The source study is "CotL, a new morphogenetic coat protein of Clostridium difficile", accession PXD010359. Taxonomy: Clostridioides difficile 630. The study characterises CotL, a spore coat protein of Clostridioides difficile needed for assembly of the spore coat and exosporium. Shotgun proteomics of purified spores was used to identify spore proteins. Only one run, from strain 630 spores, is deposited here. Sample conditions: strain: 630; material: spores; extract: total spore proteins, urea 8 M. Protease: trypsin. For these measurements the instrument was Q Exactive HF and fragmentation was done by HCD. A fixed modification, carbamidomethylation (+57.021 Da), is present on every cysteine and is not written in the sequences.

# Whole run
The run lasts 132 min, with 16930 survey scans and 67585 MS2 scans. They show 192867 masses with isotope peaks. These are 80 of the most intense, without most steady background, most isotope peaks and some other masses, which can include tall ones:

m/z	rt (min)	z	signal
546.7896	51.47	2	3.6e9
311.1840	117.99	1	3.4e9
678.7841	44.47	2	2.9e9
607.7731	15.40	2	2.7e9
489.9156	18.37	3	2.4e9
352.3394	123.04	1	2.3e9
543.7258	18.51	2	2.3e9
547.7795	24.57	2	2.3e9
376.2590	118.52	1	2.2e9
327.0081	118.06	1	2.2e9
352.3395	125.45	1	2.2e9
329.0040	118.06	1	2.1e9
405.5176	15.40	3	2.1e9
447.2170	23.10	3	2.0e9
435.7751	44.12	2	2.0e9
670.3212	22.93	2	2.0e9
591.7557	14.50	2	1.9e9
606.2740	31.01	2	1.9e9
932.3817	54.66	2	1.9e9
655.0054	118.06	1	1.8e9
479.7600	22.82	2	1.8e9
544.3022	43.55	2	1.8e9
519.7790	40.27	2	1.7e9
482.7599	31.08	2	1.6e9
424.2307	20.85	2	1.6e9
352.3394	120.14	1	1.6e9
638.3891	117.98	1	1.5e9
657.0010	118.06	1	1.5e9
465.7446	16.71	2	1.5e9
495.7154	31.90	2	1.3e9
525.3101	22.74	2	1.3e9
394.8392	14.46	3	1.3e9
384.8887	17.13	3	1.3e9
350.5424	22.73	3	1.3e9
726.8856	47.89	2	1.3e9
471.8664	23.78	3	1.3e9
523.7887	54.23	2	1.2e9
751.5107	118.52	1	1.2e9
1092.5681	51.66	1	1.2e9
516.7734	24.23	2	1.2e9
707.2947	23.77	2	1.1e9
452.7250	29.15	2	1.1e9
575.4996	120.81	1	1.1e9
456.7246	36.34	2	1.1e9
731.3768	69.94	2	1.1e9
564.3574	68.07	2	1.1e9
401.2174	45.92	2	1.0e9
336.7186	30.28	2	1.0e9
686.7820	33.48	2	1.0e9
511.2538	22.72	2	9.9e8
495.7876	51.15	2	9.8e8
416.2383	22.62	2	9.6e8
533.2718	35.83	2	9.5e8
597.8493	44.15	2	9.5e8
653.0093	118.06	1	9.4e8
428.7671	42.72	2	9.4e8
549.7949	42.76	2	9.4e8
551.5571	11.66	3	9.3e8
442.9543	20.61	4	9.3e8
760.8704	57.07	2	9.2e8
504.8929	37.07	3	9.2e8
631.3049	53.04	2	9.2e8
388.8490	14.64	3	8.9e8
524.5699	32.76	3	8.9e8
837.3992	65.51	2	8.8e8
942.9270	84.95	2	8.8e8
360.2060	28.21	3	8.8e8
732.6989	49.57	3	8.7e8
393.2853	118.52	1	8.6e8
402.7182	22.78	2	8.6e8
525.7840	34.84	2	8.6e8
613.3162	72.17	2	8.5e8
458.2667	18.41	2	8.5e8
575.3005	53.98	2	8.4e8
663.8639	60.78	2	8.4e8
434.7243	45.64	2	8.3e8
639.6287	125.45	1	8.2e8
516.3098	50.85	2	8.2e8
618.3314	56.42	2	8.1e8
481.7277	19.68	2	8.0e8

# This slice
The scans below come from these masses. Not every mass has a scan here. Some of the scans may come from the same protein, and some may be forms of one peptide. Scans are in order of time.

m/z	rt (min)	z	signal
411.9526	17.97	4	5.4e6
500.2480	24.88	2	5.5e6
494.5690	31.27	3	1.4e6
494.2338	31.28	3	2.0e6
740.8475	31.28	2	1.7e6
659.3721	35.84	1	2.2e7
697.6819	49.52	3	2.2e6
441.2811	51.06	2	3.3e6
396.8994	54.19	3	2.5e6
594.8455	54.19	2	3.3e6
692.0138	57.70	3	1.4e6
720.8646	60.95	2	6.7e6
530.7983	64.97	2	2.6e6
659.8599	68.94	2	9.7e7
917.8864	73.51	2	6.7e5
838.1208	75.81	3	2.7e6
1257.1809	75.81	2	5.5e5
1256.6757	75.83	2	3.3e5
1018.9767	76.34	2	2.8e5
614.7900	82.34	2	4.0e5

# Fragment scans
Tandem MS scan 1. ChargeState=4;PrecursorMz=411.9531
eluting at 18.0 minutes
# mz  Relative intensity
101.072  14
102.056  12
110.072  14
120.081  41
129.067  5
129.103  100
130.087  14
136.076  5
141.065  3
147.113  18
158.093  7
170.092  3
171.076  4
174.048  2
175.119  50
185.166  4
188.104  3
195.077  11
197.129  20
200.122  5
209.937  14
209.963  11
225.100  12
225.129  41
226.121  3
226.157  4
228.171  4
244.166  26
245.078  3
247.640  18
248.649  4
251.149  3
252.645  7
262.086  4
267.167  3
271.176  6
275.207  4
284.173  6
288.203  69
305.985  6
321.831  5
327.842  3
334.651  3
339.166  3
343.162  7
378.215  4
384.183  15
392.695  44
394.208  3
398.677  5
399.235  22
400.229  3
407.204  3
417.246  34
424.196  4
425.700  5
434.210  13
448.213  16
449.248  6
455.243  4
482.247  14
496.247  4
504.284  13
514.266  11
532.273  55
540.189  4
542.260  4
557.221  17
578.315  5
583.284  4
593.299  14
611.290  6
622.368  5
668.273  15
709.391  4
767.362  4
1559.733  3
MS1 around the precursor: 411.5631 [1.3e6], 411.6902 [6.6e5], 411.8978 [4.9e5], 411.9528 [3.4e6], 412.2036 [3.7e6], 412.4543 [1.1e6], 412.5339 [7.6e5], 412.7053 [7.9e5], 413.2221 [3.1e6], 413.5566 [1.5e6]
Ion assignments: no assignments
Suggested sequence: no peptide assigned

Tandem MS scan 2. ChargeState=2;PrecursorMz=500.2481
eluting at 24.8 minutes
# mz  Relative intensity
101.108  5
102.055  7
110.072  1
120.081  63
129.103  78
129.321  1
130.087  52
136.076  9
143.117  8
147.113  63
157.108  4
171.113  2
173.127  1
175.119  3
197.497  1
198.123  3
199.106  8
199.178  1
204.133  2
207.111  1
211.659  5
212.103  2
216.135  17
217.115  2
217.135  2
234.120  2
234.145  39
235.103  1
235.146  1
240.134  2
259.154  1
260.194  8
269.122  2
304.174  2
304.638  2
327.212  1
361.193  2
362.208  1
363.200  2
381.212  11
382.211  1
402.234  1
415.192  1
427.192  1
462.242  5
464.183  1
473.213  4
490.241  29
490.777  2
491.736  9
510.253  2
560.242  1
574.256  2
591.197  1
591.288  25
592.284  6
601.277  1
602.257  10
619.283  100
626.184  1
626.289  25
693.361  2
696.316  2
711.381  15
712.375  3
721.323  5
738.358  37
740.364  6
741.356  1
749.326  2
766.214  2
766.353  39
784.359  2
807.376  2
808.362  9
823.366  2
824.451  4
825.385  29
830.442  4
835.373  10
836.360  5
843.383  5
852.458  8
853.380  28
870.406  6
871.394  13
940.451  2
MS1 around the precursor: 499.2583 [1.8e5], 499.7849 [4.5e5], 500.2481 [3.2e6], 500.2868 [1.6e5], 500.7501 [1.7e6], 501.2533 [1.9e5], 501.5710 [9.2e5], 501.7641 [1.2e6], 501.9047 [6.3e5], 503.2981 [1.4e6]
Ion assignments: y1 at 147.113, y2 at 234.145, y3 at 381.212, y4 at 510.253, y6 at 696.316, y7 at 843.383, b2 at 304.174, b3 at 361.193, b4 at 490.241, b5 at 619.283, b6 at 766.353, b7 at 853.380, b7(2+) at 427.192, y1-18 at 129.103, y1-17 at 130.087, y2-18 at 216.135, y2-17 at 217.115, y3-18 at 363.200, y7-18 at 825.385, b4-17 at 473.213, b5-18 at 601.277, b5-17 at 602.257, b6-17 at 749.326, b7-18 at 835.373, b7-17 at 836.360, a4 at 462.242, a5 at 591.288, a6 at 738.358, precursor-17(2+) at 491.736, imm. K at 101.108, imm. E at 102.055, imm. F at 120.081, y2-18+i at 217.135, y2+i at 235.146
Suggested sequence: RFGEEFSK
Estimated confidence: almost certain, 99%
Other contenders: none
From: Sarcosine reductase complex component B subunit alpha (grdB_3, A0AAX3H4L4)

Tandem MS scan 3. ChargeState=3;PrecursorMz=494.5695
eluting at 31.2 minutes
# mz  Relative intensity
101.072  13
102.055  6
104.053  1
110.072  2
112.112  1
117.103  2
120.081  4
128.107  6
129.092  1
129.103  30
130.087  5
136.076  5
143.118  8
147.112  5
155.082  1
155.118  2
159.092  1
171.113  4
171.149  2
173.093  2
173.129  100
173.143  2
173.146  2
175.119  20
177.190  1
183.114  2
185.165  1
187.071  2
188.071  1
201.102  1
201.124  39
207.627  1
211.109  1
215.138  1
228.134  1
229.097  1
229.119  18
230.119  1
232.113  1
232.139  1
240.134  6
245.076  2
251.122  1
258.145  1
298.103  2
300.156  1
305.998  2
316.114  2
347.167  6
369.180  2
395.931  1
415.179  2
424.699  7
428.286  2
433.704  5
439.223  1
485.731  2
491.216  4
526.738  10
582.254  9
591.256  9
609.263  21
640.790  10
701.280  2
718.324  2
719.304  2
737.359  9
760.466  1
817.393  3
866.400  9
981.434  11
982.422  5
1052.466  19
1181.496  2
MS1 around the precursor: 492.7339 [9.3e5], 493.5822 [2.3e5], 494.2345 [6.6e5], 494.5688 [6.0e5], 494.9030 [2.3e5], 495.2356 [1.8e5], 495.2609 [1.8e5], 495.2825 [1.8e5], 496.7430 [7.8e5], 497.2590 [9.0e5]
Ion assignments: y1 at 175.119, y3 at 347.167, y5 at 609.263, y6 at 737.359, y6(2+) at 369.180, y7 at 866.400, y7(2+) at 433.704, y8 at 981.434, y8(2+) at 491.216, y9 at 1052.466, y9(2+) at 526.738, y10 at 1181.496, y10(2+) at 591.256, y11(2+) at 640.790, b2 at 201.124, y7-18(2+) at 424.699, y10-18(2+) at 582.254, b2-18 at 183.114, a2 at 173.129, AD internal at 187.071, VE-18 internal at 211.109, VE internal at 229.119, EK-18 internal at 240.134, DE internal at 245.076, EK internal at 258.145, EAD-18 internal at 298.103, VEA internal at 300.156, EAD internal at 316.114, VEAD internal at 415.179, imm. E at 102.055, imm. F at 120.081
Suggested sequence: TVVEADEKDFGDR via the M+1 peak
Estimated confidence: almost certain, 99%
Other contenders: none
From: 3-dehydroquinate synthase (aroB, Q187E4)

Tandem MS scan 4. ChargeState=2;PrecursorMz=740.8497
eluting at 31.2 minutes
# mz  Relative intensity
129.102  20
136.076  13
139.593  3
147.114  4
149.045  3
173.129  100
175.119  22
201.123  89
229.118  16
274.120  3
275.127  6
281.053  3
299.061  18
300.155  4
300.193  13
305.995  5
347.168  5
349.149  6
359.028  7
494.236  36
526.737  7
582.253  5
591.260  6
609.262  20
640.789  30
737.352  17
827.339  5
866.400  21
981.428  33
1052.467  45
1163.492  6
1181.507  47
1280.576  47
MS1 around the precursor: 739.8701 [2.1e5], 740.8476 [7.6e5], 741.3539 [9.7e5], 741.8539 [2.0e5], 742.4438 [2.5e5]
Ion assignments: y1 at 175.119, y3 at 347.168, y4 at 494.236, y5 at 609.262, y6 at 737.352, y7 at 866.400, y8 at 981.428, y9 at 1052.467, y9(2+) at 526.737, y10 at 1181.507, y10(2+) at 591.260, y11 at 1280.576, y11(2+) at 640.789, b2 at 201.123, b3 at 300.193, y10-18 at 1163.492, y10-18(2+) at 582.253, a2 at 173.129, VE internal at 229.118, VEA internal at 300.155
Suggested sequence: TVVEADEKDFGDR
Estimated confidence: almost certain, 99%
Other contenders: none
From: 3-dehydroquinate synthase (aroB, Q187E4)

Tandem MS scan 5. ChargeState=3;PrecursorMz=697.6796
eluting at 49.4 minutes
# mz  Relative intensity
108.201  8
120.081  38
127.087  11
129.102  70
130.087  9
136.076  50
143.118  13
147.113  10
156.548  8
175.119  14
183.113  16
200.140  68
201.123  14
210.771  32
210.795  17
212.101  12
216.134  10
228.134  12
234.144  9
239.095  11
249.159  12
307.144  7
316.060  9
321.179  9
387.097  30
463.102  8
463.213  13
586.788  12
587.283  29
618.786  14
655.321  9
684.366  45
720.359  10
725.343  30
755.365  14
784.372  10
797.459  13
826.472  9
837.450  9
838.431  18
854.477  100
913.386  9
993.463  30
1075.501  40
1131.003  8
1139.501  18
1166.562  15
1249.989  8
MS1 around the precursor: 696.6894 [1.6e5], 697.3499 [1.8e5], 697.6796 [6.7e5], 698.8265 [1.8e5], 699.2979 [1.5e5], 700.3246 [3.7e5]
Ion assignments: y1 at 175.119, y5 at 655.321, y6 at 784.372, y9 at 1139.501, y10(2+) at 618.786, b6 at 684.366, b7 at 797.459, b8 at 854.477, y9-64 at 1075.501, y10-64(2+) at 586.788, b8-17 at 837.450, imm. Y at 136.076
Suggested sequence: LVRGEEIGPPEEEGYIM(ox)R via the M+1 peak
Estimated confidence: highly likely, 90%
Other contenders: none
From: Sarcosine reductase complex component B subunit alpha (grdB_3, A0AAX3H4L4)

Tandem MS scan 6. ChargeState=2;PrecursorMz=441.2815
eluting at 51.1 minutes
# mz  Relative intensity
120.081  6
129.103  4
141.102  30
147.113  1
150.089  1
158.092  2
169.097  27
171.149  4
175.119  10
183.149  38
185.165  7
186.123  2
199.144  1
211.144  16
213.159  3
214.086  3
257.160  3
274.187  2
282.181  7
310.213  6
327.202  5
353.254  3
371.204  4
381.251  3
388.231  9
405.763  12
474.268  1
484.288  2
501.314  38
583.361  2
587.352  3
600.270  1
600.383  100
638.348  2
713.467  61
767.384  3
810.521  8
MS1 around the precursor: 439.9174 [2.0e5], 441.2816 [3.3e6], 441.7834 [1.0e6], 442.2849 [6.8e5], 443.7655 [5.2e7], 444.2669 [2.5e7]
Ion assignments: y1 at 175.119, y2 at 274.187, y3 at 388.231, y4 at 501.314, y5 at 600.383, y6 at 713.467, y7 at 810.521, y7(2+) at 405.763, b2 at 169.097, b3 at 282.181, b4 at 381.251, y1-17 at 158.092, y2-17 at 257.160, y3-17 at 371.204, y4-17 at 484.288, y5-17 at 583.361, a2 at 141.102, a4 at 353.254, PI-28 internal at 183.149, IV-28 internal at 185.165, PI internal at 211.144, IV internal at 213.159, PIV internal at 310.213, VIN internal at 327.202
Suggested sequence: APIVINVR
Estimated confidence: almost certain, 99%
Other contenders: none
From: Flagellar assembly factor FliW (fliW, Q18CX4)

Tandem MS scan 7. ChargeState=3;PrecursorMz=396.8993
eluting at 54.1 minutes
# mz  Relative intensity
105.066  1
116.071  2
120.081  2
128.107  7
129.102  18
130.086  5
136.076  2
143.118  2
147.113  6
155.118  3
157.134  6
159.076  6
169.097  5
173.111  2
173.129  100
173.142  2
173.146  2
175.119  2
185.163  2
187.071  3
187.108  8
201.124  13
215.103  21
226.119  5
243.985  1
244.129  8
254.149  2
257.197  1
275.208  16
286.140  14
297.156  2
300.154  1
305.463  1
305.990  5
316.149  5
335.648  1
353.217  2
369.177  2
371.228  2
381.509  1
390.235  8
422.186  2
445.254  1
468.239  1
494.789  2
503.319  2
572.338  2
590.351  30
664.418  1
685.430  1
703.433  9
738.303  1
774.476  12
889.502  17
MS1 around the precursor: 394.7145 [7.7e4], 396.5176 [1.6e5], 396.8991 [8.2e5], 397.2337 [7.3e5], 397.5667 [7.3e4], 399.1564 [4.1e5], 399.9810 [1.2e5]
Ion assignments: y1 at 147.113, y2 at 275.208, y3 at 390.235, y4 at 503.319, y5 at 590.351, y6 at 703.433, y7 at 774.476, y8 at 889.502, y8(2+) at 445.254, y9(2+) at 494.789, b2 at 201.124, y1-18 at 129.102, y1-17 at 130.086, y2-18 at 257.197, y3-17(2+) at 187.108, y5-18 at 572.338, y6-18 at 685.430, a2 at 173.129, DA-28 internal at 159.076, DA internal at 187.071, VD internal at 215.103, DK internal at 244.129, VDA internal at 286.140, DAI internal at 300.154, SLD internal at 316.149
Suggested sequence: SIVDAISLDKK
Estimated confidence: almost certain, 99%
Other contenders: none
From: 3-dehydroquinate synthase (aroB, Q187E4)

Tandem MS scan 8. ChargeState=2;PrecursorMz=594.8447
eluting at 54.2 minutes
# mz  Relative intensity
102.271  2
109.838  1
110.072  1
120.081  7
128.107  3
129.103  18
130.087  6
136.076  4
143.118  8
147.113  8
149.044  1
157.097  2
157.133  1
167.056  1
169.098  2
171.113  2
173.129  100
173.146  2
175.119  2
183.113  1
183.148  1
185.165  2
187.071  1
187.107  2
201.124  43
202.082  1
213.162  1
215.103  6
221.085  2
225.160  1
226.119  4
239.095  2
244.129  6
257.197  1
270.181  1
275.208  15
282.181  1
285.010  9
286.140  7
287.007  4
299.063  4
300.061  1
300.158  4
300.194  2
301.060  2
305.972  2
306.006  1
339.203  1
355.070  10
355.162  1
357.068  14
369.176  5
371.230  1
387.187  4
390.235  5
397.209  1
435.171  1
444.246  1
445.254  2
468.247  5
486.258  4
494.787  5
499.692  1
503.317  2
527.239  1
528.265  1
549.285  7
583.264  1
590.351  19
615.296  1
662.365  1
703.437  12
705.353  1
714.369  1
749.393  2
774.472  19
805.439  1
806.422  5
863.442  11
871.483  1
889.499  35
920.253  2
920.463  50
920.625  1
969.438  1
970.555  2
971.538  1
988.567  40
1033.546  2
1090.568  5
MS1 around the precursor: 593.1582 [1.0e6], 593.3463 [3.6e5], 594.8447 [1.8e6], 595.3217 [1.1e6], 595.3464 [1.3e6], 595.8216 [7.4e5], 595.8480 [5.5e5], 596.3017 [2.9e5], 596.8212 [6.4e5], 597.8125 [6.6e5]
Same neutral mass as scan 7, in a different charge state and at about the same time. The peaks in common include scan 7's y3, y4, y5, y6, y7, y8, y8(2+) and y9(2+).
Ion assignments: y1 at 147.113, y2 at 275.208, y3 at 390.235, y4 at 503.317, y5 at 590.351, y6 at 703.437, y7 at 774.472, y8 at 889.499, y8(2+) at 445.254, y9 at 988.567, y9(2+) at 494.787, b2 at 201.124, b3 at 300.194, b5 at 486.258, y1-18 at 129.103, y1-17 at 130.087, y2-18 at 257.197, y8-18 at 871.483, y9-18 at 970.555, y9-17 at 971.538, b2-18 at 183.113, b3-18 at 282.181, b4-18 at 397.209, b5-18 at 468.247, a2 at 173.129, IV-28 internal at 185.165, DA internal at 187.071, VD-28 internal at 187.107, IV internal at 213.162, VD internal at 215.103, DK internal at 244.129, VDA internal at 286.140, DAI internal at 300.158, DAIS internal at 387.187, SLDK internal at 444.246
Suggested sequence: SIVDAISLDKK
Estimated confidence: almost certain, 99%
Other contenders: none
From: 3-dehydroquinate synthase (aroB, Q187E4)
Another precursor seems to contribute: VGIGGGSICITR (2+), giving b2 at 157.097, y1 at 175.119, b3 at 270.181, y4 at 549.285, y5 at 662.365, y6 at 749.393, y7 at 806.422, y8 at 863.442, y9 at 920.463, y10 at 1033.546, y11 at 1090.568

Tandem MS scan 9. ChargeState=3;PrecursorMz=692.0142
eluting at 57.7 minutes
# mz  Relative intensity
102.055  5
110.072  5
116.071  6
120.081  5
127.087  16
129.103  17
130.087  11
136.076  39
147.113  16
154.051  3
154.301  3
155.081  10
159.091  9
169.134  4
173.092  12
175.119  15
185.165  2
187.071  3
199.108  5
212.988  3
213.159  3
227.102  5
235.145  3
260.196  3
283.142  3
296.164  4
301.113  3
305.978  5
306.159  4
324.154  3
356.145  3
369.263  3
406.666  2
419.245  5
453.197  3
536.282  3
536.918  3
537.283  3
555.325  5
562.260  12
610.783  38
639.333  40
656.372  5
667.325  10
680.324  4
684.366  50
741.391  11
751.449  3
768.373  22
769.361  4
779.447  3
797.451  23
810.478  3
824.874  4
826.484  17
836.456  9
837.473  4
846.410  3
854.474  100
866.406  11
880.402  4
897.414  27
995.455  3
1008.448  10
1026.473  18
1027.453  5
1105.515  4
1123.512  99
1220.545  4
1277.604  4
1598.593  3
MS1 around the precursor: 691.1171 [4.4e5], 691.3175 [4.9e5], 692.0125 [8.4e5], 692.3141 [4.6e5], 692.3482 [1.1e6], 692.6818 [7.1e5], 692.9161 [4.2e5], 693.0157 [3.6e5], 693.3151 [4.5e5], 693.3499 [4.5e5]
Ion assignments: y1 at 175.119, y2 at 306.159, y3 at 419.245, y5 at 639.333, y6 at 768.373, y7 at 897.414, y8 at 1026.473, y9 at 1123.512, y9(2+) at 562.260, y10 at 1220.545, y10(2+) at 610.783, y11 at 1277.604, y14(2+) at 824.874, b2 at 213.159, b3 at 369.263, b5 at 555.325, b6 at 684.366, b7 at 797.451, b8 at 854.474, y4-17(2+) at 283.142, y7-17 at 880.402, y8-18 at 1008.448, y9-18 at 1105.515, b7-18 at 779.447, b8-18 at 836.456, a2 at 185.165, a6 at 656.372, a8 at 826.484, GP-28 internal at 127.087, GP internal at 155.081, GE internal at 187.071, PE-28 internal at 199.108, PE internal at 227.102, PPE internal at 324.154, PEE internal at 356.145, PPEE internal at 453.197, imm. E at 102.055, imm. Y at 136.076
Suggested sequence: LVRGEEIGPPEEEGYIMR
Estimated confidence: almost certain, 99%
Other contenders: none
From: Sarcosine reductase complex component B subunit alpha (grdB_3, A0AAX3H4L4)

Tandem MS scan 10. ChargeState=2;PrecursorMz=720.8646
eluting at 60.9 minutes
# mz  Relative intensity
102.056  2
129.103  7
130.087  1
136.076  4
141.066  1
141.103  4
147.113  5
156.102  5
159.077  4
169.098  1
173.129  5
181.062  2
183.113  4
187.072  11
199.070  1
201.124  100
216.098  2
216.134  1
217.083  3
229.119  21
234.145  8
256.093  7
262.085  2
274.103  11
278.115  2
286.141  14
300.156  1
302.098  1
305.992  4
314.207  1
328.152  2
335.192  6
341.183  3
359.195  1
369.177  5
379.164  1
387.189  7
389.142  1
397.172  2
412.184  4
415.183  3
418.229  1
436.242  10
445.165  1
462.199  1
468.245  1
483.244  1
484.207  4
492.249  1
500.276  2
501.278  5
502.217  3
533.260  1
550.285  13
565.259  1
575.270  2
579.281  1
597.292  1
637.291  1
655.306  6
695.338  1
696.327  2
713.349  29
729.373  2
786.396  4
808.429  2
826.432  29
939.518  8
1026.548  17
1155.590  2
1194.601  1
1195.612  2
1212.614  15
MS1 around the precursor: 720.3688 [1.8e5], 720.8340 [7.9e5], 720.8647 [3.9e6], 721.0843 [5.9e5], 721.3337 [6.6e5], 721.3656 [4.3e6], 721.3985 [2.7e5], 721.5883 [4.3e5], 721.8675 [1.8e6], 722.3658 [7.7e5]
Ion assignments: y1 at 147.113, y2 at 234.145, y3 at 335.192, y4 at 436.242, y5 at 550.285, y6 at 713.349, y7 at 826.432, y8 at 939.518, y9 at 1026.548, y10 at 1155.590, y11 at 1212.614, b2 at 229.119, b3 at 286.141, b4 at 415.183, b5 at 502.217, y1-18 at 129.103, y1-17 at 130.087, y2-18 at 216.134, y4-18 at 418.229, y5-17 at 533.260, y6-18 at 695.338, y6-17 at 696.327, y7-18 at 808.429, y11-18 at 1194.601, b4-18 at 397.172, b5-18 at 484.207, b6-18 at 597.292, a2 at 201.124, a4 at 387.189, GE-28 internal at 159.077, GE internal at 187.072, ES-18 internal at 199.070, NT internal at 216.098, ES internal at 217.083, GES-18 internal at 256.093, GES internal at 274.103, YN internal at 278.115, IGE internal at 300.156, SII internal at 314.207, YNT internal at 379.164, IYNT internal at 492.249, imm. E at 102.056, imm. Y at 136.076, y11-18+i at 1195.612
Suggested sequence: DIGESIIYNTTSK
Estimated confidence: almost certain, 99%
Other contenders: none
From: 3-dehydroquinate synthase (aroB, Q187E4)

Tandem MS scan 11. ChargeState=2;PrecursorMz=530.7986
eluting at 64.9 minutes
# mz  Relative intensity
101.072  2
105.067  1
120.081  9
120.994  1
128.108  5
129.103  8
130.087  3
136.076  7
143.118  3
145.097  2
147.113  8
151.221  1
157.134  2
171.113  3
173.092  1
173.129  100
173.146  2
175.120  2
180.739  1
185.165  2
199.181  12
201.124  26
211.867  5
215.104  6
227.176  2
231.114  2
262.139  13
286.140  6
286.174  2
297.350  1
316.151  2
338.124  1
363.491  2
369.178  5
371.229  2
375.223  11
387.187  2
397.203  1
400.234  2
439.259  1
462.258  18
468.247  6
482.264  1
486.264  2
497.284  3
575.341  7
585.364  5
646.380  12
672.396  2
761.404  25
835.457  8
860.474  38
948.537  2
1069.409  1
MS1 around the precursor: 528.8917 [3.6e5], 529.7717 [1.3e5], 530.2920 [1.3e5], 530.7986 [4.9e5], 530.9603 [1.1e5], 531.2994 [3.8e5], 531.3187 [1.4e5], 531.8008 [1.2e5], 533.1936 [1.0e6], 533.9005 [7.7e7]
Relative to scan 8, this peptide measures about 128.09 Da lighter. Shared peaks include scan 8's b2, b5 and y1. Moved by the same mass: that scan's y3 to 262.139 (y2 here), y4 to 375.223 (y3 here), y5 to 462.258 (y4 here), y6 to 575.341 (y5 here), y7 to 646.380 (y6 here).
Ion assignments: y1 at 147.113, y2 at 262.139, y3 at 375.223, y4 at 462.258, y5 at 575.341, y6 at 646.380, y7 at 761.404, y8 at 860.474, b2 at 201.124, b5 at 486.264, y1-18 at 129.103, y1-17 at 130.087, b4-18 at 397.203, b5-18 at 468.247, a2 at 173.129, VD internal at 215.104, VDA internal at 286.140, SLD internal at 316.151, DAIS internal at 387.187
Suggested sequence: SIVDAISLDK
Estimated confidence: almost certain, 99%
Other contenders: none
From: 3-dehydroquinate synthase (aroB, Q187E4)

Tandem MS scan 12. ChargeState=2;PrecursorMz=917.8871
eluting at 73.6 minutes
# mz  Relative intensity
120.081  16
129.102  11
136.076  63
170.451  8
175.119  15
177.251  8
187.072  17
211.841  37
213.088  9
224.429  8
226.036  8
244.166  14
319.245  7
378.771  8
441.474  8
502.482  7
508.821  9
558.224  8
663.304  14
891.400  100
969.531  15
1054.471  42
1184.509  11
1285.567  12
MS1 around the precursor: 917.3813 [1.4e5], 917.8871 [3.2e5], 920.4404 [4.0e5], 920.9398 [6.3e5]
Ion assignments: y1 at 175.119, y5 at 663.304, y7 at 891.400, y8 at 1054.471, b2 at 187.072, imm. F at 120.081, imm. Y at 136.076
Suggested sequence: GESFETEYPMPEFDR via the M+1 peak
Estimated confidence: highly likely, 90%
Other contenders: none
From: Sarcosine reductase complex component B subunit alpha (grdB_3, A0AAX3H4L4)

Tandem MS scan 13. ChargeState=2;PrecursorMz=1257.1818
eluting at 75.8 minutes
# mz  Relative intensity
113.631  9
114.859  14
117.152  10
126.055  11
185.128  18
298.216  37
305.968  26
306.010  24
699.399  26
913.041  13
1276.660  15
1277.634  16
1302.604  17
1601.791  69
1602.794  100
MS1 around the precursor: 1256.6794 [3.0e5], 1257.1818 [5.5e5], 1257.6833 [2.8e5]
Ion assignments: y15 at 1601.791, b2 at 185.128, b3 at 298.216, b8 at 699.399, y15+i at 1602.794
Suggested sequence: LALVTSGGIVPIDNPDKIESSSATK via the M+1 peak
Estimated confidence: about even, 60%
Other contenders: none
From: Sarcosine reductase complex component B subunit alpha (grdB_3, A0AAX3H4L4), if the peptide is right

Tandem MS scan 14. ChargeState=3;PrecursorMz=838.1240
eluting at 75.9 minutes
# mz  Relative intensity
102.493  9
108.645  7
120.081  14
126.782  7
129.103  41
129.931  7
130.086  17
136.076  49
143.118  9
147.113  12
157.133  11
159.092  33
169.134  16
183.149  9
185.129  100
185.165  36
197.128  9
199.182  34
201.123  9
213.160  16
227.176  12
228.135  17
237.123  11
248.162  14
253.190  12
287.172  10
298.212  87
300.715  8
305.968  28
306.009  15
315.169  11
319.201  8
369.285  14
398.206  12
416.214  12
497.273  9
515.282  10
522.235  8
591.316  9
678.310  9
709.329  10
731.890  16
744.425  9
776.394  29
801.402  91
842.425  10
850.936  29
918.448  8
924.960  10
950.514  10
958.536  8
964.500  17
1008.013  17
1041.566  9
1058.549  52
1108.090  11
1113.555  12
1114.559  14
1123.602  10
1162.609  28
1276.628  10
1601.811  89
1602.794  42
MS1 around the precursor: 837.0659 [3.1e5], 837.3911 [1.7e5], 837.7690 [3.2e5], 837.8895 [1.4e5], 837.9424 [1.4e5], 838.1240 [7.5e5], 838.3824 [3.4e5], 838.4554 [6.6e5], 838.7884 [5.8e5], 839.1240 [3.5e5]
Ion assignments: y1 at 147.113, y2 at 248.162, y3 at 319.201, y7 at 709.329, y9 at 950.514, y11 at 1162.609, y12 at 1276.628, y15 at 1601.811, y15(2+) at 801.402, y16(2+) at 850.936, y19(2+) at 964.500, y20(2+) at 1008.013, y21(2+) at 1058.549, y22(2+) at 1108.090, b2 at 185.129, b3 at 298.212, y1-18 at 129.103, y1-17 at 130.086, y16-17(2+) at 842.425, b19-17(2+) at 958.536, a2 at 157.133, VP-28 internal at 169.134, LV-28 internal at 185.165, VP internal at 197.128, VT internal at 201.123, LV internal at 213.160, GGI internal at 228.135, SGGI internal at 315.169
Suggested sequence: LALVTSGGIVPIDNPDKIESSSATK
Estimated confidence: almost certain, 99%
Other contenders: none
From: Sarcosine reductase complex component B subunit alpha (grdB_3, A0AAX3H4L4)

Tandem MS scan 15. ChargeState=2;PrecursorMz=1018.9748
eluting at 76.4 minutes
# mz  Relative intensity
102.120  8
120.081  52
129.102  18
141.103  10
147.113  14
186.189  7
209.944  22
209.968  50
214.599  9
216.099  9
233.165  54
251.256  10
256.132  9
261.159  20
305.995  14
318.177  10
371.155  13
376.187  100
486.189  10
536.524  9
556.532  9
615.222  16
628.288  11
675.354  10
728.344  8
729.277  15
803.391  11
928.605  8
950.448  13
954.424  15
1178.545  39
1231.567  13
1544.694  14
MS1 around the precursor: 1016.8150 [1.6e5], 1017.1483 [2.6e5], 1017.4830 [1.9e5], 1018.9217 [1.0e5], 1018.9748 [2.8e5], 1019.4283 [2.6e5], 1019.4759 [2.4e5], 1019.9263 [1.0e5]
Ion assignments: no assignments
Suggested sequence: unassigned

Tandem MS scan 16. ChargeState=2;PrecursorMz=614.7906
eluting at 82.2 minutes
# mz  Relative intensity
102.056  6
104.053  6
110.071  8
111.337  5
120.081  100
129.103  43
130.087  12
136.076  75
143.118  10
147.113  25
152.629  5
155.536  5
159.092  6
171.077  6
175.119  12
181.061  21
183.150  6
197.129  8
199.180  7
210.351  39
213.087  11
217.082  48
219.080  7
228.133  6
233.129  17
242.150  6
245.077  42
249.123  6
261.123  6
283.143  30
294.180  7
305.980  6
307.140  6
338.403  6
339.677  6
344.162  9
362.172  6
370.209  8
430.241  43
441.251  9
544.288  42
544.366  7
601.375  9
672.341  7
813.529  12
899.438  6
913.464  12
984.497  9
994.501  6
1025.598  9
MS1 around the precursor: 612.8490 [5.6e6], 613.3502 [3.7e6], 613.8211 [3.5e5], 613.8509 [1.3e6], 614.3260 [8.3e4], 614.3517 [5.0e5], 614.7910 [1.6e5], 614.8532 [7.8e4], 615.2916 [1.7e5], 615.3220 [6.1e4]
Ion assignments: y1 at 147.113, y2 at 294.180, y3 at 441.251, y7 at 913.464, y8 at 984.497, b2 at 245.077, y1-18 at 129.103, y1-17 at 130.087, a2 at 217.082, imm. E at 102.056, imm. F at 120.081
Suggested sequence: DEATLEEFFK
Estimated confidence: more likely than not, 75%
Other contenders: none
From: Membrane complex biogenesis protein, btpa family (CD630_10750, Q18AS9), if the peptide is right

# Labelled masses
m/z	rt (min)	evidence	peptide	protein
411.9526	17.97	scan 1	unknown	-
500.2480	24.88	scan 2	RFGEEFSK	Sarcosine reductase complex component B subunit alpha (A0AAX3H4L4)
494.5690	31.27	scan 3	TVVEADEKDFGDR via the M+1 peak	aroB
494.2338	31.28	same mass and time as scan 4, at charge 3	TVVEADEKDFGDR	aroB
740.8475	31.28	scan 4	TVVEADEKDFGDR	aroB
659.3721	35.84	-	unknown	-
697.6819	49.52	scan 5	LVRGEEIGPPEEEGYIM(ox)R via the M+1 peak	Sarcosine reductase complex component B subunit alpha (A0AAX3H4L4)
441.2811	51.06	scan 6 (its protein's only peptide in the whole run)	APIVINVR	fliW (rests on one peptide)
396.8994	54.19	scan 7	SIVDAISLDKK	aroB
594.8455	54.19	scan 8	SIVDAISLDKK	aroB
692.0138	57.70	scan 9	LVRGEEIGPPEEEGYIMR	Sarcosine reductase complex component B subunit alpha (A0AAX3H4L4)
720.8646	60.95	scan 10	DIGESIIYNTTSK	aroB
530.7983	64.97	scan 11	SIVDAISLDK	aroB
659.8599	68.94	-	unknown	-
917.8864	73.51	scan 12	GESFETEYPMPEFDR via the M+1 peak	Sarcosine reductase complex component B subunit alpha (A0AAX3H4L4)
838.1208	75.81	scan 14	LALVTSGGIVPIDNPDKIESSSATK	Sarcosine reductase complex component B subunit alpha (A0AAX3H4L4)
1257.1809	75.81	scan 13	LALVTSGGIVPIDNPDKIESSSATK via the M+1 peak (uncertain)	Sarcosine reductase complex component B subunit alpha (A0AAX3H4L4), if the peptide is right
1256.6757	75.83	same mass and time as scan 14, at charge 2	LALVTSGGIVPIDNPDKIESSSATK	Sarcosine reductase complex component B subunit alpha (A0AAX3H4L4)
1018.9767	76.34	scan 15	unknown	-
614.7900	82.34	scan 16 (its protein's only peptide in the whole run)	DEATLEEFFK (uncertain)	Membrane complex biogenesis protein, btpa family (Q18AS9), if the peptide is right (rests on one peptide)

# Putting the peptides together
- Scans 2, 5, 9, 12 and 14: 4 peptides of Sarcosine reductase complex component B subunit alpha (grdB_3, A0AAX3H4L4). These scans cover residues 158-175, 201-215, 230-254 and 327-334 of its 349 residues. Scan 13 may belong here too.
- Scans 3, 4, 7, 8, 10 and 11: 4 peptides of 3-dehydroquinate synthase (aroB, Q187E4). These scans cover residues 228-240, 313-323 and 336-348 of its 354 residues.